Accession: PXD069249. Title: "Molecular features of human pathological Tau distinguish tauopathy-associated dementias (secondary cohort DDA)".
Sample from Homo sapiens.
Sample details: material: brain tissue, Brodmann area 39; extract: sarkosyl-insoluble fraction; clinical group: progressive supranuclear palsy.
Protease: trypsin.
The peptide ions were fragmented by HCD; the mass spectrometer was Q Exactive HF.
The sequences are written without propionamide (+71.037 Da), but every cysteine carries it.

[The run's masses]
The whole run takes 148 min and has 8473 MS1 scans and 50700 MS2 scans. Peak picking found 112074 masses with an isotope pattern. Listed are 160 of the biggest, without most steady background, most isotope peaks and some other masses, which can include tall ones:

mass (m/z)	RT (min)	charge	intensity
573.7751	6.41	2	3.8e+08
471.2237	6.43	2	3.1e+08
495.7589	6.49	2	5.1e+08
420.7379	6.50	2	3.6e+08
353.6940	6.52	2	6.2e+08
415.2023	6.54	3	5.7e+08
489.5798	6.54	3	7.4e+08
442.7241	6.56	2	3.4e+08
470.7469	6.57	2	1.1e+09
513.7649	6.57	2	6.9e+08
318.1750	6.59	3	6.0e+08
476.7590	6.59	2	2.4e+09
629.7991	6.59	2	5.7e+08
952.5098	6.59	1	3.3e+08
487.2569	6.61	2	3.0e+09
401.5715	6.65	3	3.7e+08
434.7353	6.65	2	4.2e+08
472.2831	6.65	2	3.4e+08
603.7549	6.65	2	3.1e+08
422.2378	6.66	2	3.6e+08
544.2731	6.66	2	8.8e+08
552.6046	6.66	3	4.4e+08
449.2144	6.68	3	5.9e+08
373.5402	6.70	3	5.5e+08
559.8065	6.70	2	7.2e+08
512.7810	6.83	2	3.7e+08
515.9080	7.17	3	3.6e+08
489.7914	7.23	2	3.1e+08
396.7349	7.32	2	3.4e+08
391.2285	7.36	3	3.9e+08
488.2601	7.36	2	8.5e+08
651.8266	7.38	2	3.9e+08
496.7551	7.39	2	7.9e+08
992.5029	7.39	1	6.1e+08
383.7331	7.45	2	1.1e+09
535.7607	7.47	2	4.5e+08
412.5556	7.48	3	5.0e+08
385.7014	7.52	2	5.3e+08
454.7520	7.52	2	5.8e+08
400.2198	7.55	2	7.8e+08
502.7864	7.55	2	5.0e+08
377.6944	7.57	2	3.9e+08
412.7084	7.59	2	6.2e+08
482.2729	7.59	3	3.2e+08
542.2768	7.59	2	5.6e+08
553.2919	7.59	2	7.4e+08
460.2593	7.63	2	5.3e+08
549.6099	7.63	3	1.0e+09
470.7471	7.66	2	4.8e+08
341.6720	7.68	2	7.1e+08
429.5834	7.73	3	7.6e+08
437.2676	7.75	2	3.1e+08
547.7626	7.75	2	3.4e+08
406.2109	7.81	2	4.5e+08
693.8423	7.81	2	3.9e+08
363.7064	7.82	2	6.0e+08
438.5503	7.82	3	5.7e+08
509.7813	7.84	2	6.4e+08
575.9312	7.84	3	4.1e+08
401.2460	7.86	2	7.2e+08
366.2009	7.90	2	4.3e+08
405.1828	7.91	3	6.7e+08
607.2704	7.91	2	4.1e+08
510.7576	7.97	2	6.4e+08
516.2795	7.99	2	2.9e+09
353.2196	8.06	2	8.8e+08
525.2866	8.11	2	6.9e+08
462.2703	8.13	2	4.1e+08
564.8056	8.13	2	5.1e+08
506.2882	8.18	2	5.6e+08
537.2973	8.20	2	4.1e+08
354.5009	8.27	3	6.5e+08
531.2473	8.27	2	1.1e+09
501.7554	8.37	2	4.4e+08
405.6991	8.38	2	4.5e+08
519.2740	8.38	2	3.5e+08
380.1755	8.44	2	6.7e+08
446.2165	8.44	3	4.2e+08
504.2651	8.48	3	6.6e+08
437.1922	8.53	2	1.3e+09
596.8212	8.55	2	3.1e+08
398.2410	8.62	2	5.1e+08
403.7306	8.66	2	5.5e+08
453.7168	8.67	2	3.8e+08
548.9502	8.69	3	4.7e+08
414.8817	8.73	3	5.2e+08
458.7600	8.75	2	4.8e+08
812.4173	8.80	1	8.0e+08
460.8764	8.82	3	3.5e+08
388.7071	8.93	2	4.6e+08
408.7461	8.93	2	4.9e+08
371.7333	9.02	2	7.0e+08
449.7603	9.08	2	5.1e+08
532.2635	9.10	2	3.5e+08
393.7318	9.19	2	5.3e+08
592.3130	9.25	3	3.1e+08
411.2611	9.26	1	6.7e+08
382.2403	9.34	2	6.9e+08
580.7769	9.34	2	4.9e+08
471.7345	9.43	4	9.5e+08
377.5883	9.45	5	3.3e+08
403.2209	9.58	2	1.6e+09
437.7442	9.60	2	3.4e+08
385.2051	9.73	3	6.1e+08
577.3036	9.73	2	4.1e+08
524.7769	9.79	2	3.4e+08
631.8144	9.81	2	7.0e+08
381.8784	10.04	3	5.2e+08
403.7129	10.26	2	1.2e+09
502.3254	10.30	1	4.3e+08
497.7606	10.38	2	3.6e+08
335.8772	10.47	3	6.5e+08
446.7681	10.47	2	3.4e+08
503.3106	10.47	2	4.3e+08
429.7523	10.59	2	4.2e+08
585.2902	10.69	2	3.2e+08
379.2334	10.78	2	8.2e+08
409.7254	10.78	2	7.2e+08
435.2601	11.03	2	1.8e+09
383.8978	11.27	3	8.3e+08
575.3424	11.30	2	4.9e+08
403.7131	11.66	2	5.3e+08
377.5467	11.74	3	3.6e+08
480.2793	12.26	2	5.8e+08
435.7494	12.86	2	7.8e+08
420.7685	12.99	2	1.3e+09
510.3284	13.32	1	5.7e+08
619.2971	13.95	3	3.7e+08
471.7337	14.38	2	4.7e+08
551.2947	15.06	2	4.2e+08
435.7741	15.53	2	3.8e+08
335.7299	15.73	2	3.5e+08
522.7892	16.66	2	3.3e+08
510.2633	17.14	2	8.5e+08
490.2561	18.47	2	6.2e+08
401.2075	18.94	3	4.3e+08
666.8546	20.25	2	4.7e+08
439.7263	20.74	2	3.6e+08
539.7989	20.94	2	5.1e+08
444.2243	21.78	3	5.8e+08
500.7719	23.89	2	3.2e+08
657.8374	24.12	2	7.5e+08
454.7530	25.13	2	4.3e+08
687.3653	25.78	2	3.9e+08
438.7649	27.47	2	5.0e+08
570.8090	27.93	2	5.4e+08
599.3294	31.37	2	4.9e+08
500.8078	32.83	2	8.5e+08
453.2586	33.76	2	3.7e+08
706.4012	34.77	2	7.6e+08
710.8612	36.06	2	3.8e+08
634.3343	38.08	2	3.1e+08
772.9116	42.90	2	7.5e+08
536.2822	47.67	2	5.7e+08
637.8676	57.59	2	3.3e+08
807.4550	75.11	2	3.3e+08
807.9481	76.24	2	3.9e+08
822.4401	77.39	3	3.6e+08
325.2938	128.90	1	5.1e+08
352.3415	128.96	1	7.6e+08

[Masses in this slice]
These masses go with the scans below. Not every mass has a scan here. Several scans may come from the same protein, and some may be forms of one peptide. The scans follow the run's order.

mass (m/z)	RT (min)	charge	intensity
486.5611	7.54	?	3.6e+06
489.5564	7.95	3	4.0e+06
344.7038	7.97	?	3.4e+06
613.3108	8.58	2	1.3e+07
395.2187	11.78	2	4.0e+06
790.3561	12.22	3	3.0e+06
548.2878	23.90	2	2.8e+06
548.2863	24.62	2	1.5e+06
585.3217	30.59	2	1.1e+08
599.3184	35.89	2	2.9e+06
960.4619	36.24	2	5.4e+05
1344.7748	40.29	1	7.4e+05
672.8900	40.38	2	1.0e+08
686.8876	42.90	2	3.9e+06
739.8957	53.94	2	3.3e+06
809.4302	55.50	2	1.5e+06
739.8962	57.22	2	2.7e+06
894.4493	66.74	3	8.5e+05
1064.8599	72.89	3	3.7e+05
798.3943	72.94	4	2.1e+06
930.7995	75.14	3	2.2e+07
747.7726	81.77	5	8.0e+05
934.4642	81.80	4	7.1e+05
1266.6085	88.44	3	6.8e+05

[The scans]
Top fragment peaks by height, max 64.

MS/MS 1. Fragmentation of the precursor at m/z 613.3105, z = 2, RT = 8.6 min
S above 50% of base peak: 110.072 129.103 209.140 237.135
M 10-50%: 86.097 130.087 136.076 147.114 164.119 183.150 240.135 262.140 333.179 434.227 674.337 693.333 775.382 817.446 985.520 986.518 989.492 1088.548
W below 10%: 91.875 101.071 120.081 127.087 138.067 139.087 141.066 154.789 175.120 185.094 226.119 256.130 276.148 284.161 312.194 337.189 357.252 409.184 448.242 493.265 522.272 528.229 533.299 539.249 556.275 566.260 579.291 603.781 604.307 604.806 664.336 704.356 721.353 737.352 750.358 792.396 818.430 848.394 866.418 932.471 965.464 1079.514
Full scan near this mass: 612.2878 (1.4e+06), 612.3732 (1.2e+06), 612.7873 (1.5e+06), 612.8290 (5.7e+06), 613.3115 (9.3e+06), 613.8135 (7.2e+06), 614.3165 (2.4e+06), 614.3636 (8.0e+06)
Rank 1: HVGDLGNVTADK - near certain
Protein: Superoxide dismutase [Cu-Zn] (SOD1, P00441)
What each peak is: {"immonium L/I": 86.097, "immonium H": 110.072, "y1-H2O": 129.103, "y1-NH3": 130.087, "y1": 147.114, "a2": 209.140, "b2": 237.135, "y2": 262.140, "b3-H2O": 276.148, "y3": 333.179, "b4": 409.184, "y4": 434.227, "b5": 522.272, "y5": 533.299, "b6": 579.291, "prec-H2O 2+": 604.307, "prec-NH3 2+": 604.806, "b7": 693.333, "y7": 704.356, "b8-NH3": 775.382, "b8": 792.396, "y8": 817.446, "y9": 932.471, "y10": 989.492, "b11": 1079.514, "y11": 1088.548}

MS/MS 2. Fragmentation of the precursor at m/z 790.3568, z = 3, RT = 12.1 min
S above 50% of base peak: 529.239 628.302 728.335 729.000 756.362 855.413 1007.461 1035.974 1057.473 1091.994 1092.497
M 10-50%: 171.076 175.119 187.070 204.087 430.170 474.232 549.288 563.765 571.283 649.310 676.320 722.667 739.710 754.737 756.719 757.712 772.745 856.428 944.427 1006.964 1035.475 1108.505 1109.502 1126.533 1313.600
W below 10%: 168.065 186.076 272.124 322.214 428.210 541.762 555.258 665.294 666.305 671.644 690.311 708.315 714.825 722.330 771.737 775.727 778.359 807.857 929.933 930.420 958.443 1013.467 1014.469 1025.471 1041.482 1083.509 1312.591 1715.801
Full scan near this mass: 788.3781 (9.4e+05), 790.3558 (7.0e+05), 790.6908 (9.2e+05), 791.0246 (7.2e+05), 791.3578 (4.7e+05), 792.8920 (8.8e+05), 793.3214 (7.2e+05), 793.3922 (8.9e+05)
Rank 1: GEP(+15.99)GPGGRP(+15.99)GFP(+15.99)GTP(+15.99)GMQGPP(+15.99)GER - long shot
Protein: Collagen alpha-1(XII) chain (COL12A1, Q99715), if the peptide is right
What each peak is: {"y1": 175.119, "b2": 187.070, "a3": 272.124, "y4": 474.232, "y10 2+": 529.239, "y5": 571.283, "y6": 628.302, "y22 3+": 728.335, "y7": 756.362, "y18 2+": 929.933, "y9": 944.427, "y19 2+": 958.443, "y20 2+": 1006.964, "y20 2+ isotope": 1007.461, "y21 2+": 1035.475, "y21 2+ isotope": 1035.974, "b11": 1041.482, "y10": 1057.473, "y22 2+": 1091.994, "y22 2+ isotope": 1092.497, "b14": 1312.591}

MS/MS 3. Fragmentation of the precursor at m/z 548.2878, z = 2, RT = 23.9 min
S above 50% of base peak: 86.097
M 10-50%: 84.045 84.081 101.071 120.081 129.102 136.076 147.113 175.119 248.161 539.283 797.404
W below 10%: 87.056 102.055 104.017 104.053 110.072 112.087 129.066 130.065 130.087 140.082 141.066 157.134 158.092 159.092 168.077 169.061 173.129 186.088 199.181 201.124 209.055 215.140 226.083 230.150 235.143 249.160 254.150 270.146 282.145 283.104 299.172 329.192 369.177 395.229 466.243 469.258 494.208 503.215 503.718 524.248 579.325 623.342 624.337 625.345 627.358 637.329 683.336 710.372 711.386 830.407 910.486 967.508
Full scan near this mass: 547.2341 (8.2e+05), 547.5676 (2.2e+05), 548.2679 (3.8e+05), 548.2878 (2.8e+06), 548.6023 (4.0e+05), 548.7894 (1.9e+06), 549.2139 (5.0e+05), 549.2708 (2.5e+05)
Rank 1: QGLSSS(+27.99)IFTK - very likely
Protein: Alpha-aminoadipic semialdehyde dehydrogenase (ALDH7A1, P49419)
What each peak is: {"immonium Q-NH3": 84.045, "immonium K-NH3": 84.081, "immonium L/I": 86.097, "a1": 101.071, "immonium F": 120.081, "y1-H2O": 129.102, "y1-NH3": 130.087, "y1": 147.113, "a2": 158.092, "b2-H2O": 168.077, "b2-NH3": 169.061, "internal LS-CO": 173.129, "b2": 186.088, "internal LS": 201.124, "y2-H2O": 230.150, "y2": 248.161, "b3-NH3": 282.145, "b3": 299.172, "b4-NH3": 369.177, "y3": 395.229, "prec-H2O 2+": 539.283, "y5": 623.342, "b7-H2O": 683.336, "y6": 710.372, "y7": 797.404, "b8-H2O": 830.407, "y8": 910.486, "y9": 967.508}

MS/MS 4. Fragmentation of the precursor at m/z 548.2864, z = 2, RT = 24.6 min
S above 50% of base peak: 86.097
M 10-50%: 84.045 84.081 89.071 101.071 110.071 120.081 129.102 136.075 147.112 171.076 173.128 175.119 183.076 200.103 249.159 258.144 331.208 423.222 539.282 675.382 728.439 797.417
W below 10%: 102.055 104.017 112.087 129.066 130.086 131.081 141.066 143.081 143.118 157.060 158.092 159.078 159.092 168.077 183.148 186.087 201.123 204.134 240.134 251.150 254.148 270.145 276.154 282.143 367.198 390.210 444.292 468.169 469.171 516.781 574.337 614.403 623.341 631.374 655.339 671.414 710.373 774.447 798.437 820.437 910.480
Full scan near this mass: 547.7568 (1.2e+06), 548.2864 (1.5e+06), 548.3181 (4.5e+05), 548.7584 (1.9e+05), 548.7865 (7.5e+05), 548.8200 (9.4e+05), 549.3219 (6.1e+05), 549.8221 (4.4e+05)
The same precursor as scan 3. A modification may sit on another residue here, which would move the fragments between the two sites. Shared peaks include that scan's b2, y1, y5, y6, y7 and y8.
Rank 1: QGLSSSIFT(+27.99)K - very likely
Protein: Alpha-aminoadipic semialdehyde dehydrogenase (ALDH7A1, P49419)
What each peak is: {"immonium Q-NH3": 84.045, "immonium K-NH3": 84.081, "immonium L/I": 86.097, "a1": 101.071, "immonium F": 120.081, "y1-H2O": 129.102, "y1-NH3": 130.086, "y1": 147.112, "a2": 158.092, "b2-H2O": 168.077, "internal LS-CO": 173.128, "b2": 186.087, "internal LS": 201.123, "y2-H2O": 258.144, "y2": 276.154, "b3-NH3": 282.143, "y3": 423.222, "prec-H2O 2+": 539.282, "y5": 623.341, "b7-H2O": 655.339, "y6": 710.373, "y7": 797.417, "y8": 910.480}

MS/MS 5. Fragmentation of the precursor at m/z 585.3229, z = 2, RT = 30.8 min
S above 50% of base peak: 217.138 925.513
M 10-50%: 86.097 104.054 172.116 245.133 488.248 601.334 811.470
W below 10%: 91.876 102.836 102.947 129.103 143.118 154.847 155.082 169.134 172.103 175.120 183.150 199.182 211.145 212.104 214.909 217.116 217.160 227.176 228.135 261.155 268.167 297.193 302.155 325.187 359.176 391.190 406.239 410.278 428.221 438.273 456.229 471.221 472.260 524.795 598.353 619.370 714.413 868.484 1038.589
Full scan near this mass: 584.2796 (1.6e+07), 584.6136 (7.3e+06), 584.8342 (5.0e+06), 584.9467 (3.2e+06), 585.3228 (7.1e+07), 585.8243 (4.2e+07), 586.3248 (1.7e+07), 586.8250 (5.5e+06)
Rank 1: MIGGPILPSER - near certain
Protein: Alpha-aminoadipic semialdehyde dehydrogenase (ALDH7A1, P49419)
What each peak is: {"immonium L/I": 86.097, "immonium M": 104.054, "internal GP": 155.082, "y1": 175.120, "internal PI-CO": 183.150, "internal IL-CO": 199.182, "internal PI": 211.145, "internal GGP": 212.104, "a2": 217.138, "internal IL": 227.176, "internal IGG": 228.135, "b2": 245.133, "internal GPI": 268.167, "b3": 302.155, "internal IGGP": 325.187, "b4": 359.176, "y3": 391.190, "y7 2+": 406.239, "b5": 456.229, "y4-NH3": 471.221, "y4": 488.248, "y5": 601.334, "y6": 714.413, "y7": 811.470, "y8": 868.484, "y9": 925.513, "y10": 1038.589}

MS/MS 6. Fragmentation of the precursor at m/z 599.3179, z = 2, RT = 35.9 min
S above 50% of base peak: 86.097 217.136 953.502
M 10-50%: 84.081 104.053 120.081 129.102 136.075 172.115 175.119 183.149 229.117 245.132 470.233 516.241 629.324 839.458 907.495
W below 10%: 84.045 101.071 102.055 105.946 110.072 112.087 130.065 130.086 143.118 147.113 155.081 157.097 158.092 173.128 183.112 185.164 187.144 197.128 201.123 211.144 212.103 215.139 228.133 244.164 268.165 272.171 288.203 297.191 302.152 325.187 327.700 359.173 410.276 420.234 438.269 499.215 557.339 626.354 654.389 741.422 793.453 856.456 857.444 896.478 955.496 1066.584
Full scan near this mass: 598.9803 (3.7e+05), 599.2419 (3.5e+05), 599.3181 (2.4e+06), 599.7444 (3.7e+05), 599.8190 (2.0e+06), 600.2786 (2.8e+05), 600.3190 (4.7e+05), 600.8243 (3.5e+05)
Against scan 5, this peptide measures about 27.99 Da heavier. The peaks in common include that scan's b2, b3, b4 and y1. Shifted by that mass, divided by the ion's charge: scan 5's y4 to 516.241, y5 to 629.324, y7 to 839.458, y7 2+ to 420.234, y8 to 896.478.
Rank 1: MIGGPILPS(+27.99)ER - very likely
Protein: Alpha-aminoadipic semialdehyde dehydrogenase (ALDH7A1, P49419)
What each peak is: {"immonium E-H2O": 84.045, "immonium L/I": 86.097, "immonium E": 102.055, "immonium M": 104.053, "immonium R-NH3": 112.087, "internal GP": 155.081, "y1-NH3": 158.092, "y1": 175.119, "internal PI-CO": 183.149, "internal PI": 211.144, "internal GGP": 212.103, "a2": 217.136, "internal IGG": 228.133, "b2": 245.132, "internal GPI": 268.165, "b3": 302.152, "internal IGGP": 325.187, "b4": 359.173, "y7 2+": 420.234, "y4-NH3": 499.215, "y4": 516.241, "y5": 629.324, "y7": 839.458, "y8": 896.478, "y9": 953.502, "y10": 1066.584}

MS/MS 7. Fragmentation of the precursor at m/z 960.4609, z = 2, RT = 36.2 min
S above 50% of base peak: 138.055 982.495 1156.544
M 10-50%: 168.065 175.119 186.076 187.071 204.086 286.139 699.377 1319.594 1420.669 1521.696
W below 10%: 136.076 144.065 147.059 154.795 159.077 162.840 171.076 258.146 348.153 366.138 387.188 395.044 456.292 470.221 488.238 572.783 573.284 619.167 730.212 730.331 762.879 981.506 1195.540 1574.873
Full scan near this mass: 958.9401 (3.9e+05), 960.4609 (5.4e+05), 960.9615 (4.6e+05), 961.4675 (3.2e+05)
Rank 1: GEVITTYCPAN(+0.98)NEPIAR - very likely
Protein: Alpha-aminoadipic semialdehyde dehydrogenase (ALDH7A1, P49419)
What each peak is: {"immonium Y": 136.076, "a2": 159.077, "y1": 175.119, "b2": 187.071, "a3": 258.146, "b3": 286.139, "y4": 456.292, "y6": 699.377, "y9": 982.495, "y10": 1156.544, "y11": 1319.594, "y13": 1521.696}

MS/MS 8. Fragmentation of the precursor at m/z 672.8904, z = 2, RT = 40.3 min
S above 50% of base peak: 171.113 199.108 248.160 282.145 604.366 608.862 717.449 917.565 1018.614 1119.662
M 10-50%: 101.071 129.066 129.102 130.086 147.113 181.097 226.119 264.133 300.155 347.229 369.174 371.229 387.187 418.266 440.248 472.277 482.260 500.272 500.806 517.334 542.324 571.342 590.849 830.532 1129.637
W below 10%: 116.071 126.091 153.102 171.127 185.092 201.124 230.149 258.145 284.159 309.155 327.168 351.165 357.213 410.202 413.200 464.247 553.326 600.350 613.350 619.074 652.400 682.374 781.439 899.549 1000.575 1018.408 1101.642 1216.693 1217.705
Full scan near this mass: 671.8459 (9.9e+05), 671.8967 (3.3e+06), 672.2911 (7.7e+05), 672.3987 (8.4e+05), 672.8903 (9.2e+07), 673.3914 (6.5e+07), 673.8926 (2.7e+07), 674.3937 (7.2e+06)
Rank 1: GAPTTSLISVAVTK - near certain
Protein: Alpha-aminoadipic semialdehyde dehydrogenase (ALDH7A1, P49419)
What each peak is: {"a2": 101.071, "b2": 129.066, "y1-H2O": 129.102, "y1-NH3": 130.086, "y1": 147.113, "internal VA": 171.113, "internal PT-H2O": 181.097, "internal PT": 199.108, "internal SL": 201.124, "b3": 226.119, "y2-H2O": 230.149, "y2": 248.160, "internal SVA": 258.145, "internal PTT-H2O": 282.145, "internal PTT": 300.155, "b4-H2O": 309.155, "b4": 327.168, "y3": 347.229, "internal SVAV": 357.213, "internal ISVA": 371.229, "internal PTTS": 387.187, "b5-H2O": 410.202, "y4": 418.266, "internal PTTSL": 500.272, "y10-H2O 2+": 500.806, "y5": 517.334, "y12-NH3 2+": 600.350, "y6": 604.366, "y12 2+": 608.862, "y7": 717.449, "y8": 830.532, "y9-H2O": 899.549, "y9": 917.565, "y10": 1018.614, "y11-H2O": 1101.642, "y11": 1119.662}

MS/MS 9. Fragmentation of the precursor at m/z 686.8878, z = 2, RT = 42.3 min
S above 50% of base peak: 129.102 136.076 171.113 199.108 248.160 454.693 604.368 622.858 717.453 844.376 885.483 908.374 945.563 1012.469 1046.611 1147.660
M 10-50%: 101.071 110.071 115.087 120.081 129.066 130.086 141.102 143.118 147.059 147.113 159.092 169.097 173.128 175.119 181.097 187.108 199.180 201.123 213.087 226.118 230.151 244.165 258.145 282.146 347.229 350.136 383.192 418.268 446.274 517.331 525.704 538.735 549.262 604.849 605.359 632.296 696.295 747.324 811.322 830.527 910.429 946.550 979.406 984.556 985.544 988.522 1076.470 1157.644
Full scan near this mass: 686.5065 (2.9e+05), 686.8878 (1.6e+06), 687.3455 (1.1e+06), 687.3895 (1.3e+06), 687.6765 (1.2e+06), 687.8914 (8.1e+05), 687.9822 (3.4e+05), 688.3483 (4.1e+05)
Relative to scan 8, the neutral mass is about 27.99 Da heavier. The peaks in common include scan 8's y1, y2, y3, y4, y5, y6, y7 and y8. Moved by the same mass, divided by the ion's charge: that scan's y9 to 945.563, y10 to 1046.611, y11 to 1147.660, y12 2+ to 622.858.
Rank 1: GAPTTS(+27.99)LISVAVTK - very likely
Protein: Alpha-aminoadipic semialdehyde dehydrogenase (ALDH7A1, P49419)
What each peak is: {"a2": 101.071, "b2": 129.066, "y1-H2O": 129.102, "y1-NH3": 130.086, "y1": 147.113, "b3": 226.118, "y2-H2O": 230.151, "y2": 248.160, "internal SVA": 258.145, "y3": 347.229, "y4": 418.268, "y5": 517.331, "y6": 604.368, "y12 2+": 622.858, "y7": 717.453, "y8": 830.527, "y9": 945.563, "y10": 1046.611, "y11": 1147.660}

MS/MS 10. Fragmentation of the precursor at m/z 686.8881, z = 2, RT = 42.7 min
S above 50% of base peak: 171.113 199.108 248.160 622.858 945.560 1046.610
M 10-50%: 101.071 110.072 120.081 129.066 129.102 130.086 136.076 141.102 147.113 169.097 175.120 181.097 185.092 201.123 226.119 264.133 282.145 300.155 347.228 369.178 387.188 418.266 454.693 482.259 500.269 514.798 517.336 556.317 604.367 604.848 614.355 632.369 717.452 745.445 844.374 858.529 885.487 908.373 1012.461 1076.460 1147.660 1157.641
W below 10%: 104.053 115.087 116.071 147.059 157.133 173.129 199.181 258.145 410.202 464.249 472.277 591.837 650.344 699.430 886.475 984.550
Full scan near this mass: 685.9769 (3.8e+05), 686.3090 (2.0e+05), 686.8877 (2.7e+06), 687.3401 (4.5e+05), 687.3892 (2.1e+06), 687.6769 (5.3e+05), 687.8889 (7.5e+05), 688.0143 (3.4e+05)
The same precursor as scan 9 and at about the same time. A modification may sit on another residue here, which would move the fragments between the two sites. Recurring here: that scan's y2, y3, y4, y5, y9, y10, y11 and y12 2+.
Rank 1: GAPTTSLIS(+27.99)VAVTK - very likely
Protein: Alpha-aminoadipic semialdehyde dehydrogenase (ALDH7A1, P49419)
What each peak is: {"a2": 101.071, "b2": 129.066, "y1-H2O": 129.102, "y1-NH3": 130.086, "internal AP-CO": 141.102, "y1": 147.113, "internal AP": 169.097, "internal VA": 171.113, "internal SL-CO": 173.129, "internal PT-H2O": 181.097, "internal PT": 199.108, "internal SL": 201.123, "b3": 226.119, "y2": 248.160, "internal PTT-H2O": 282.145, "internal PTT": 300.155, "y3": 347.228, "internal PTTS": 387.188, "b5-H2O": 410.202, "y4": 418.266, "internal PTTSL": 500.269, "y10-H2O 2+": 514.798, "y5": 517.336, "y6-H2O": 614.355, "y12 2+": 622.858, "y7": 745.445, "y8": 858.529, "y9": 945.560, "y10": 1046.610, "y11": 1147.660}

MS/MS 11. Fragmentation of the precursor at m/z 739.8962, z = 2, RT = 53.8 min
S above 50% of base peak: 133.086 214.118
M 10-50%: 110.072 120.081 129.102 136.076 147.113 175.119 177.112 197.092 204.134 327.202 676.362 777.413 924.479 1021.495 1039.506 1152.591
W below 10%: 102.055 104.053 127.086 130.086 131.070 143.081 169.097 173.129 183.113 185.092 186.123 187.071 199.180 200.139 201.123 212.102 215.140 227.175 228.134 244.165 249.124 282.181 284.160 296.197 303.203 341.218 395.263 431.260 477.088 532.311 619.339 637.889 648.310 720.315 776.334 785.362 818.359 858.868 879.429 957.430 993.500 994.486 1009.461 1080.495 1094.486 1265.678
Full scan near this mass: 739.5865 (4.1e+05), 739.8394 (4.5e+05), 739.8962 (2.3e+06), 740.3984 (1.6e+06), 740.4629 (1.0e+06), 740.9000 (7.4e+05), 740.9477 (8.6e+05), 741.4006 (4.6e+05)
Rank 1: VNLLS(+27.99)FTGSTQVGK - very likely
Protein: Alpha-aminoadipic semialdehyde dehydrogenase (ALDH7A1, P49419)
What each peak is: {"immonium F": 120.081, "y1-H2O": 129.102, "y1-NH3": 130.086, "y1": 147.113, "a2": 186.123, "b2-NH3": 197.092, "internal LL-CO": 199.180, "internal NL-CO": 200.139, "y2": 204.134, "b2": 214.118, "internal LL": 227.175, "internal NL": 228.134, "internal FT": 249.124, "y3": 303.203, "b3": 327.202, "internal NLL": 341.218, "y4": 431.260, "y5": 532.311, "y6": 619.339, "y7": 676.362, "y8": 777.413, "y9": 924.479, "y10-H2O": 1021.495, "y10": 1039.506, "y11": 1152.591, "y12": 1265.678}

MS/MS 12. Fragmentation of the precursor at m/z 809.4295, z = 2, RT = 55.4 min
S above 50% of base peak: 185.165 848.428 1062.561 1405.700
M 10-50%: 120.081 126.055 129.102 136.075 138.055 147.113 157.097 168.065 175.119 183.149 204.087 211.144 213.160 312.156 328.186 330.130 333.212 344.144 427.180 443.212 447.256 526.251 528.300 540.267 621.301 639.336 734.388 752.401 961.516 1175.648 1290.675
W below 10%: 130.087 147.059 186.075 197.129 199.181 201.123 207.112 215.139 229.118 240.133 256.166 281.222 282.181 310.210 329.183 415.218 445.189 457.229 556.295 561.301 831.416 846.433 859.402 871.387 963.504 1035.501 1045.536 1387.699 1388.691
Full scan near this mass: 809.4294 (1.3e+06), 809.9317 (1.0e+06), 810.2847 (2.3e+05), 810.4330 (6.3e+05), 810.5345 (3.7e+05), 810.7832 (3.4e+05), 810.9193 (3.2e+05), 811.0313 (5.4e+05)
Rank 1: IVDDLTINLCNSVK - near certain
Protein: Collagen alpha-1(XII) chain (COL12A1, Q99715)
What each peak is: {"y1-H2O": 129.102, "y1-NH3": 130.087, "y1": 147.113, "a2": 185.165, "internal LT-H2O": 197.129, "internal DL-CO": 201.123, "b2": 213.160, "internal LT": 215.139, "internal DL": 229.118, "b3": 328.186, "internal TIN": 329.183, "internal VDD": 330.130, "y3": 333.212, "internal DDL": 344.144, "a4": 415.218, "b4": 443.212, "internal DDLT": 445.189, "y4": 447.256, "a5": 528.300, "b5": 556.295, "y5": 621.301, "b6-H2O": 639.336, "y6": 734.388, "y7": 848.428, "y8": 961.516, "y9-NH3": 1045.536, "y9": 1062.561, "y10": 1175.648, "y11": 1290.675, "y12-H2O": 1387.699, "y12-H2O isotope": 1388.691, "y12": 1405.700}

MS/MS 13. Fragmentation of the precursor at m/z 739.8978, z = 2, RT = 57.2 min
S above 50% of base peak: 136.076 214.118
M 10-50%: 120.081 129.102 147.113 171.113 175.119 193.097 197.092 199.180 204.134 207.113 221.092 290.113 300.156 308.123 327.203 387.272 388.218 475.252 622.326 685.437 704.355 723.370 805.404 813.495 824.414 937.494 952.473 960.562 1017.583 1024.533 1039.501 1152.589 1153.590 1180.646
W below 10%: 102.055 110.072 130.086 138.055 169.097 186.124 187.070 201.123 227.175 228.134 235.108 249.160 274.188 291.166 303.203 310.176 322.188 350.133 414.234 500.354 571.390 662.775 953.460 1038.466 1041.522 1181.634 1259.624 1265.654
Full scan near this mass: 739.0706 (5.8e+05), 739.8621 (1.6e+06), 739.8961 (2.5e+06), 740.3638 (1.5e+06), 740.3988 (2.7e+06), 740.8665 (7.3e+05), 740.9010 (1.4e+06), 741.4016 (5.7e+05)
Same precursor as scan 11, but 3 min later. A modification may sit on another residue here, which would move the fragments between the two sites. The peaks in common include scan 11's b2, b3, y1, y2, y3, y10 and y11.
Rank 1: VNLLSFTGS(+27.99)TQVGK - toss-up; or VNLLSFTGST(+27.99)QVGK - long shot
The doubt is over which residue is modified.
Protein: Alpha-aminoadipic semialdehyde dehydrogenase (ALDH7A1, P49419)
What each peak is for the leading candidate: {"immonium F": 120.081, "y1-H2O": 129.102, "y1-NH3": 130.086, "y1": 147.113, "a2": 186.124, "b2-NH3": 197.092, "y2": 204.134, "b2": 214.118, "y3": 303.203, "b3-NH3": 310.176, "b3": 327.203, "y4-NH3": 414.234, "y7": 704.355, "y8": 805.404, "y9": 952.473, "y10": 1039.501, "y11": 1152.589, "y11 isotope": 1153.590}

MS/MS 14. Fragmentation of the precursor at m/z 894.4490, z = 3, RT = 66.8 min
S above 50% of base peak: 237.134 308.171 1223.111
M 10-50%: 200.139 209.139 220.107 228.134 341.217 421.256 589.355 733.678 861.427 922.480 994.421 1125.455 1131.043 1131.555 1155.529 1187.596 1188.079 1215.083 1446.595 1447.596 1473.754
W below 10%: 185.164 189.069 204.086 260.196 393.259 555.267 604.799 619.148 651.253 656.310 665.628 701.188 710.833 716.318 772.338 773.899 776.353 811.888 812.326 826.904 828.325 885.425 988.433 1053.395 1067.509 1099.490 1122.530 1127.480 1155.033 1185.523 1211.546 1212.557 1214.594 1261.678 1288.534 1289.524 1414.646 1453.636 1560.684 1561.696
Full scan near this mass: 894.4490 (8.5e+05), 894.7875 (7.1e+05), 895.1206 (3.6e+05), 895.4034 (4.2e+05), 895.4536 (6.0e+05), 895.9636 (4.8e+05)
Rank 1: VHAIQCDVRDPDMVQNTVSELIK - very likely
Protein: 2,4-dienoyl-CoA reductase [(3E)-enoyl-CoA-producing], mitochondrial (DECR1, Q16698)
What each peak is: {"internal VQ-CO": 200.139, "a2": 209.139, "internal VQ": 228.134, "b2": 237.134, "y2": 260.196, "b3": 308.171, "a4": 393.259, "b4": 421.256, "y5": 589.355, "b10 2+": 604.799, "b12 2+": 710.833, "b13 2+": 776.353, "y22 3+": 861.427, "y16 2+": 922.480, "y19-NH3 2+": 1122.530, "y19 2+": 1131.043, "b20 2+": 1155.033, "y20 2+": 1187.596, "y21-NH3 2+": 1214.594, "y21 2+": 1223.111, "y11": 1261.678, "y13": 1473.754}

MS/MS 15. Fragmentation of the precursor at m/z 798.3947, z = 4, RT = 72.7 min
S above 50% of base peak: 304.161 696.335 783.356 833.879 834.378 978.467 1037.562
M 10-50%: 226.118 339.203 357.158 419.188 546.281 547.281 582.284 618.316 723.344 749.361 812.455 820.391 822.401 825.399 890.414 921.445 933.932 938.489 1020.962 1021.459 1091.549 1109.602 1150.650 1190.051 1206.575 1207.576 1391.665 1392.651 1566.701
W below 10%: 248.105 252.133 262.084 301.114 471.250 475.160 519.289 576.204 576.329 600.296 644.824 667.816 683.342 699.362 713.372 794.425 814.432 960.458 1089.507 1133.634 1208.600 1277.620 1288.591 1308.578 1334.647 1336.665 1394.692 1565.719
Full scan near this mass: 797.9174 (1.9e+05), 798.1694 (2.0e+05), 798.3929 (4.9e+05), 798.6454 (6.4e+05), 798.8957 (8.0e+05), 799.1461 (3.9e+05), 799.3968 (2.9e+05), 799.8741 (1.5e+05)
Rank 1: VLEDNKLPGAICSLTCGGADIGTAMAKDER - near certain
Protein: Alpha-aminoadipic semialdehyde dehydrogenase (ALDH7A1, P49419)
What each peak is: {"internal PGA": 226.118, "internal CS": 262.084, "internal GGAD": 301.114, "y2": 304.161, "internal LPGA": 339.203, "y3": 419.188, "b10 2+": 519.289, "y10 2+": 546.281, "y4": 547.281, "y5": 618.316, "y13 2+": 667.816, "y14 2+": 696.335, "b6": 699.362, "y6": 749.361, "y15 2+": 783.356, "b7-H2O": 794.425, "b7": 812.455, "y7": 820.391, "y16 2+": 833.879, "y16 2+ isotope": 834.378, "y17 2+": 890.414, "y8": 921.445, "y18 2+": 933.932, "y9-H2O": 960.458, "y9": 978.467, "y19 2+": 1020.962, "y19 2+ isotope": 1021.459, "b10": 1037.562, "y10": 1091.549, "b11-NH3": 1133.634, "b11": 1150.650, "y23 2+": 1190.051, "y11": 1206.575, "y11 isotope": 1207.576, "y12": 1277.620, "y13": 1334.647, "y14": 1391.665, "b13-NH3": 1394.692, "y15": 1565.719}

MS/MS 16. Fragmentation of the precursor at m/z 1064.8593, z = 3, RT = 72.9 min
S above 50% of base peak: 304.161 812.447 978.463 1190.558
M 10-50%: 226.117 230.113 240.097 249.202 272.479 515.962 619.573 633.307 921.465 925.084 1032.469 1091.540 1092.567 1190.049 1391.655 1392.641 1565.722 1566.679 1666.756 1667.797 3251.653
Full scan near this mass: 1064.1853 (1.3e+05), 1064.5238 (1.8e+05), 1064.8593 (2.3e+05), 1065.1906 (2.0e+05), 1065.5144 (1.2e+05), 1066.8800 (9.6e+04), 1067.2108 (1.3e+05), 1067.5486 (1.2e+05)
Rank 1: VLEDNKLPGAICSLTCGGADIGTAMAKDER selected as M+2 - toss-up
Protein: Alpha-aminoadipic semialdehyde dehydrogenase (ALDH7A1, P49419), if the peptide is right
What each peak is: {"internal PGA": 226.117, "internal GTA": 230.113, "y2": 304.161, "b7": 812.447, "y9": 978.463, "y10": 1091.540, "y23 2+": 1190.049, "y23 2+ isotope": 1190.558, "y14": 1391.655, "y15": 1565.722, "y16": 1666.756}

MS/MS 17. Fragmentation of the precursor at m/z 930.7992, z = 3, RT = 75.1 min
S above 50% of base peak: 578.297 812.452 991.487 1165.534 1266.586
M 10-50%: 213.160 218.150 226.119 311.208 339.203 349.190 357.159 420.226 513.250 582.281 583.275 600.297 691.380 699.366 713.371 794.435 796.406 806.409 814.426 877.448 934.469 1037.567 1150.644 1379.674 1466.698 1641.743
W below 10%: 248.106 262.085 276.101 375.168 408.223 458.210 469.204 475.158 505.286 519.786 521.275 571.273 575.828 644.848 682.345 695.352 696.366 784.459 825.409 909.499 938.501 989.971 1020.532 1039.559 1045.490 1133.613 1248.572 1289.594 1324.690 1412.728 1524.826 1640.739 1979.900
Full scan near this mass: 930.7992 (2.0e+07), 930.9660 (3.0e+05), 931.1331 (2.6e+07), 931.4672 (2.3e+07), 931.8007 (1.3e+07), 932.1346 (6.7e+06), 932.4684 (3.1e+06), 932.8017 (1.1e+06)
Against scan 15, this peptide measures about 400.17 Da lighter. Recurring here: scan 15's b6, b7, b10 and b11. Shifted by that mass: scan 15's y6 to 349.190 (y3 here), y7 to 420.226 (y4 here), y8 to 521.275 (y5 here), y9 to 578.297 (y6 here), y10 to 691.380 (y7 here).
Rank 1: VLEDNKLPGAICSLTCGGADIGTAMAK - near certain
Protein: Alpha-aminoadipic semialdehyde dehydrogenase (ALDH7A1, P49419)
What each peak is: {"b2": 213.160, "y2": 218.150, "internal PGA": 226.119, "internal TC-CO": 248.106, "internal CS": 262.085, "internal TC": 276.101, "internal LPGA": 339.203, "y3": 349.190, "internal ICS-H2O": 357.159, "internal ICS": 375.168, "y4": 420.226, "internal PGAIC": 513.250, "y5": 521.275, "b5": 571.273, "b11 2+": 575.828, "y6": 578.297, "y12 2+": 583.275, "b6-NH3": 682.345, "y7": 691.380, "b6": 699.366, "a7": 784.459, "b7-H2O": 794.435, "y8": 806.409, "b7": 812.452, "y9": 877.448, "b8": 909.499, "y10": 934.469, "y20 2+": 989.971, "y11": 991.487, "b10-NH3": 1020.532, "b10": 1037.567, "b11-NH3": 1133.613, "b11": 1150.644, "y12": 1165.534, "y13-H2O": 1248.572, "y13": 1266.586, "b12": 1324.690, "y14": 1379.674, "y15": 1466.698, "b14": 1524.826, "y16": 1640.739, "y16 isotope": 1641.743}

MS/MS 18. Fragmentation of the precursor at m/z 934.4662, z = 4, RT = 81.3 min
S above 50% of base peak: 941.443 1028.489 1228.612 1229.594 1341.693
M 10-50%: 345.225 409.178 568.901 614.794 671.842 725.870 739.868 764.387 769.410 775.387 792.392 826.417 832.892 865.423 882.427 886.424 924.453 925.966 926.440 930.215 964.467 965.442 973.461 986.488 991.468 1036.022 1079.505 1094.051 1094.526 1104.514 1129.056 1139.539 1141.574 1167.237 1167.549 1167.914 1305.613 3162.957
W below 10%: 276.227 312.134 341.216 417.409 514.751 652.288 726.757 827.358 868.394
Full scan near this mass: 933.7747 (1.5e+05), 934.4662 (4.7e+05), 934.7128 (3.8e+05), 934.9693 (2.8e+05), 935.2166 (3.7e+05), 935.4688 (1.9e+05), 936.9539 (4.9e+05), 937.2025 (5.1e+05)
Relative to scan 1, this peptide measures about 2509.23 Da heavier. Recurring here: scan 1's b4, b8 and b11.
Rank 1: HVGDLGNVTADKDGVADVSIEDSVISLSGDHCIIGR - very likely
Protein: Superoxide dismutase [Cu-Zn] (SOD1, P00441)
What each peak is: {"y3": 345.225, "b4": 409.178, "y9 2+": 514.751, "b15 2+": 739.868, "y14 2+": 764.387, "y6": 769.410, "b16 2+": 775.387, "b8": 792.392, "b17 2+": 832.892, "b26 3+": 865.423, "b18 2+": 882.427, "y16 2+": 886.424, "y26 3+": 924.453, "prec-NH3 4+": 930.215, "b10": 964.467, "y18 2+": 986.488, "y9": 1028.489, "y19 2+": 1036.022, "b11": 1079.505, "b22 2+": 1104.514, "y21 2+": 1129.056, "b23-NH3 2+": 1139.539, "y10": 1141.574, "y11": 1228.612, "b13-NH3": 1305.613, "y12": 1341.693}

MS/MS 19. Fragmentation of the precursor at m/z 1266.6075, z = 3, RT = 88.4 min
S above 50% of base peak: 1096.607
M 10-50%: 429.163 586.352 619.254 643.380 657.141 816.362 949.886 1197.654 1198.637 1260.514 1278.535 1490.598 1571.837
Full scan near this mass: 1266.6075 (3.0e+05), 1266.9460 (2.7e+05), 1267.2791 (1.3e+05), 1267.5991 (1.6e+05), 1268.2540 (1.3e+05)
Rank 1: GSETSHCFTGLSPDTDYGVTVFVQTPNLEGPGVSVK selected as M+1 - toss-up
Protein: Collagen alpha-1(XII) chain (COL12A1, Q99715), if the peptide is right
What each peak is: {"internal PDTD": 429.163, "y6": 586.352, "y7": 643.380, "y11": 1096.607, "y12": 1197.654, "b12-H2O": 1260.514, "b12": 1278.535, "b14": 1490.598, "y15": 1571.837}

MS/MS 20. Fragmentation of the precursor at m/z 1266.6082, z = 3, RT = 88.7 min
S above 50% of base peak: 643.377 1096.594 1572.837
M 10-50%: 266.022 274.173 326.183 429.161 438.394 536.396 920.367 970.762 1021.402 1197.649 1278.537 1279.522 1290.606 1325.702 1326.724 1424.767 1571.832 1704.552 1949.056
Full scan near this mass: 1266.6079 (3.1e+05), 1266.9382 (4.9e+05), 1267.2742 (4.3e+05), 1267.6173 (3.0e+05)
Rank 1: GSETSHCFTGLSPDTDYGVTVFVQTPNLEGPGVSVK selected as M+1 - very likely
Protein: Collagen alpha-1(XII) chain (COL12A1, Q99715)
What each peak is: {"internal PDTD": 429.161, "y7": 643.377, "b8": 920.367, "b9": 1021.402, "y11": 1096.594, "y12": 1197.649, "b12": 1278.537, "y13": 1325.702, "y14": 1424.767, "y15": 1571.832, "y15 isotope": 1572.837}

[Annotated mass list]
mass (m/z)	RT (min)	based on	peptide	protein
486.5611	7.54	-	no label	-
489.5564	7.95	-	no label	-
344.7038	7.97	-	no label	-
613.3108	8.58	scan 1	HVGDLGNVTADK	SOD1
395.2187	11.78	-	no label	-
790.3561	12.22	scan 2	GEP(+15.99)GPGGRP(+15.99)GFP(+15.99)GTP(+15.99)GMQGPP(+15.99)GER (only a guess)	COL12A1, if the peptide is right
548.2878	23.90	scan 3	QGLSSS(+27.99)IFTK	ALDH7A1
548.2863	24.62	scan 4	QGLSSSIFT(+27.99)K	ALDH7A1
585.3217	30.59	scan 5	MIGGPILPSER	ALDH7A1
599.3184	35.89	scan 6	MIGGPILPS(+27.99)ER	ALDH7A1
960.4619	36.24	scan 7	GEVITTYCPAN(+0.98)NEPIAR	ALDH7A1
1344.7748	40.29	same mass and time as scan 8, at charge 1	GAPTTSLISVAVTK	ALDH7A1
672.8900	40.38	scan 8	GAPTTSLISVAVTK	ALDH7A1
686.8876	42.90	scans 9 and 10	GAPTTS(+27.99)LISVAVTK	ALDH7A1
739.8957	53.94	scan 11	VNLLS(+27.99)FTGSTQVGK	ALDH7A1
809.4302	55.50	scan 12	IVDDLTINLCNSVK	COL12A1
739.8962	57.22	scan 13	VNLLSFTGS(+27.99)TQVGK (site uncertain)	ALDH7A1
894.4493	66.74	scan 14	VHAIQCDVRDPDMVQNTVSELIK	DECR1
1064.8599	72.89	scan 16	VLEDNKLPGAICSLTCGGADIGTAMAKDER selected as M+2 (uncertain)	ALDH7A1, if the peptide is right
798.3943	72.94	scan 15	VLEDNKLPGAICSLTCGGADIGTAMAKDER	ALDH7A1
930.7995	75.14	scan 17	VLEDNKLPGAICSLTCGGADIGTAMAK	ALDH7A1
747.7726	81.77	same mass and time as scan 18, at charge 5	HVGDLGNVTADKDGVADVSIEDSVISLSGDHCIIGR	SOD1
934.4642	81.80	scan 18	HVGDLGNVTADKDGVADVSIEDSVISLSGDHCIIGR	SOD1
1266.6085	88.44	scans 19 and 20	GSETSHCFTGLSPDTDYGVTVFVQTPNLEGPGVSVK selected as M+1	COL12A1

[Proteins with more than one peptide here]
- Scans 1 and 18: 2 peptides of Superoxide dismutase [Cu-Zn] (SOD1, P00441). These scans cover residues 81-116 of its 154 residues.
- Scans 3, 4, 5, 6, 7, 8, 9, 10, 11, 13, 15 and 17: 7 peptides of Alpha-aminoadipic semialdehyde dehydrogenase (ALDH7A1, P49419). These scans cover residues 63-79, 163-173, 219-232, 237-280 and 453-462 of its 539 residues. Scan 16 may belong here too.
- Scans 12 and 20: 2 peptides of Collagen alpha-1(XII) chain (COL12A1, Q99715). These scans cover residues 1367-1380 and 2252-2287 of its 3063 residues. Scans 2 and 19 may belong here too.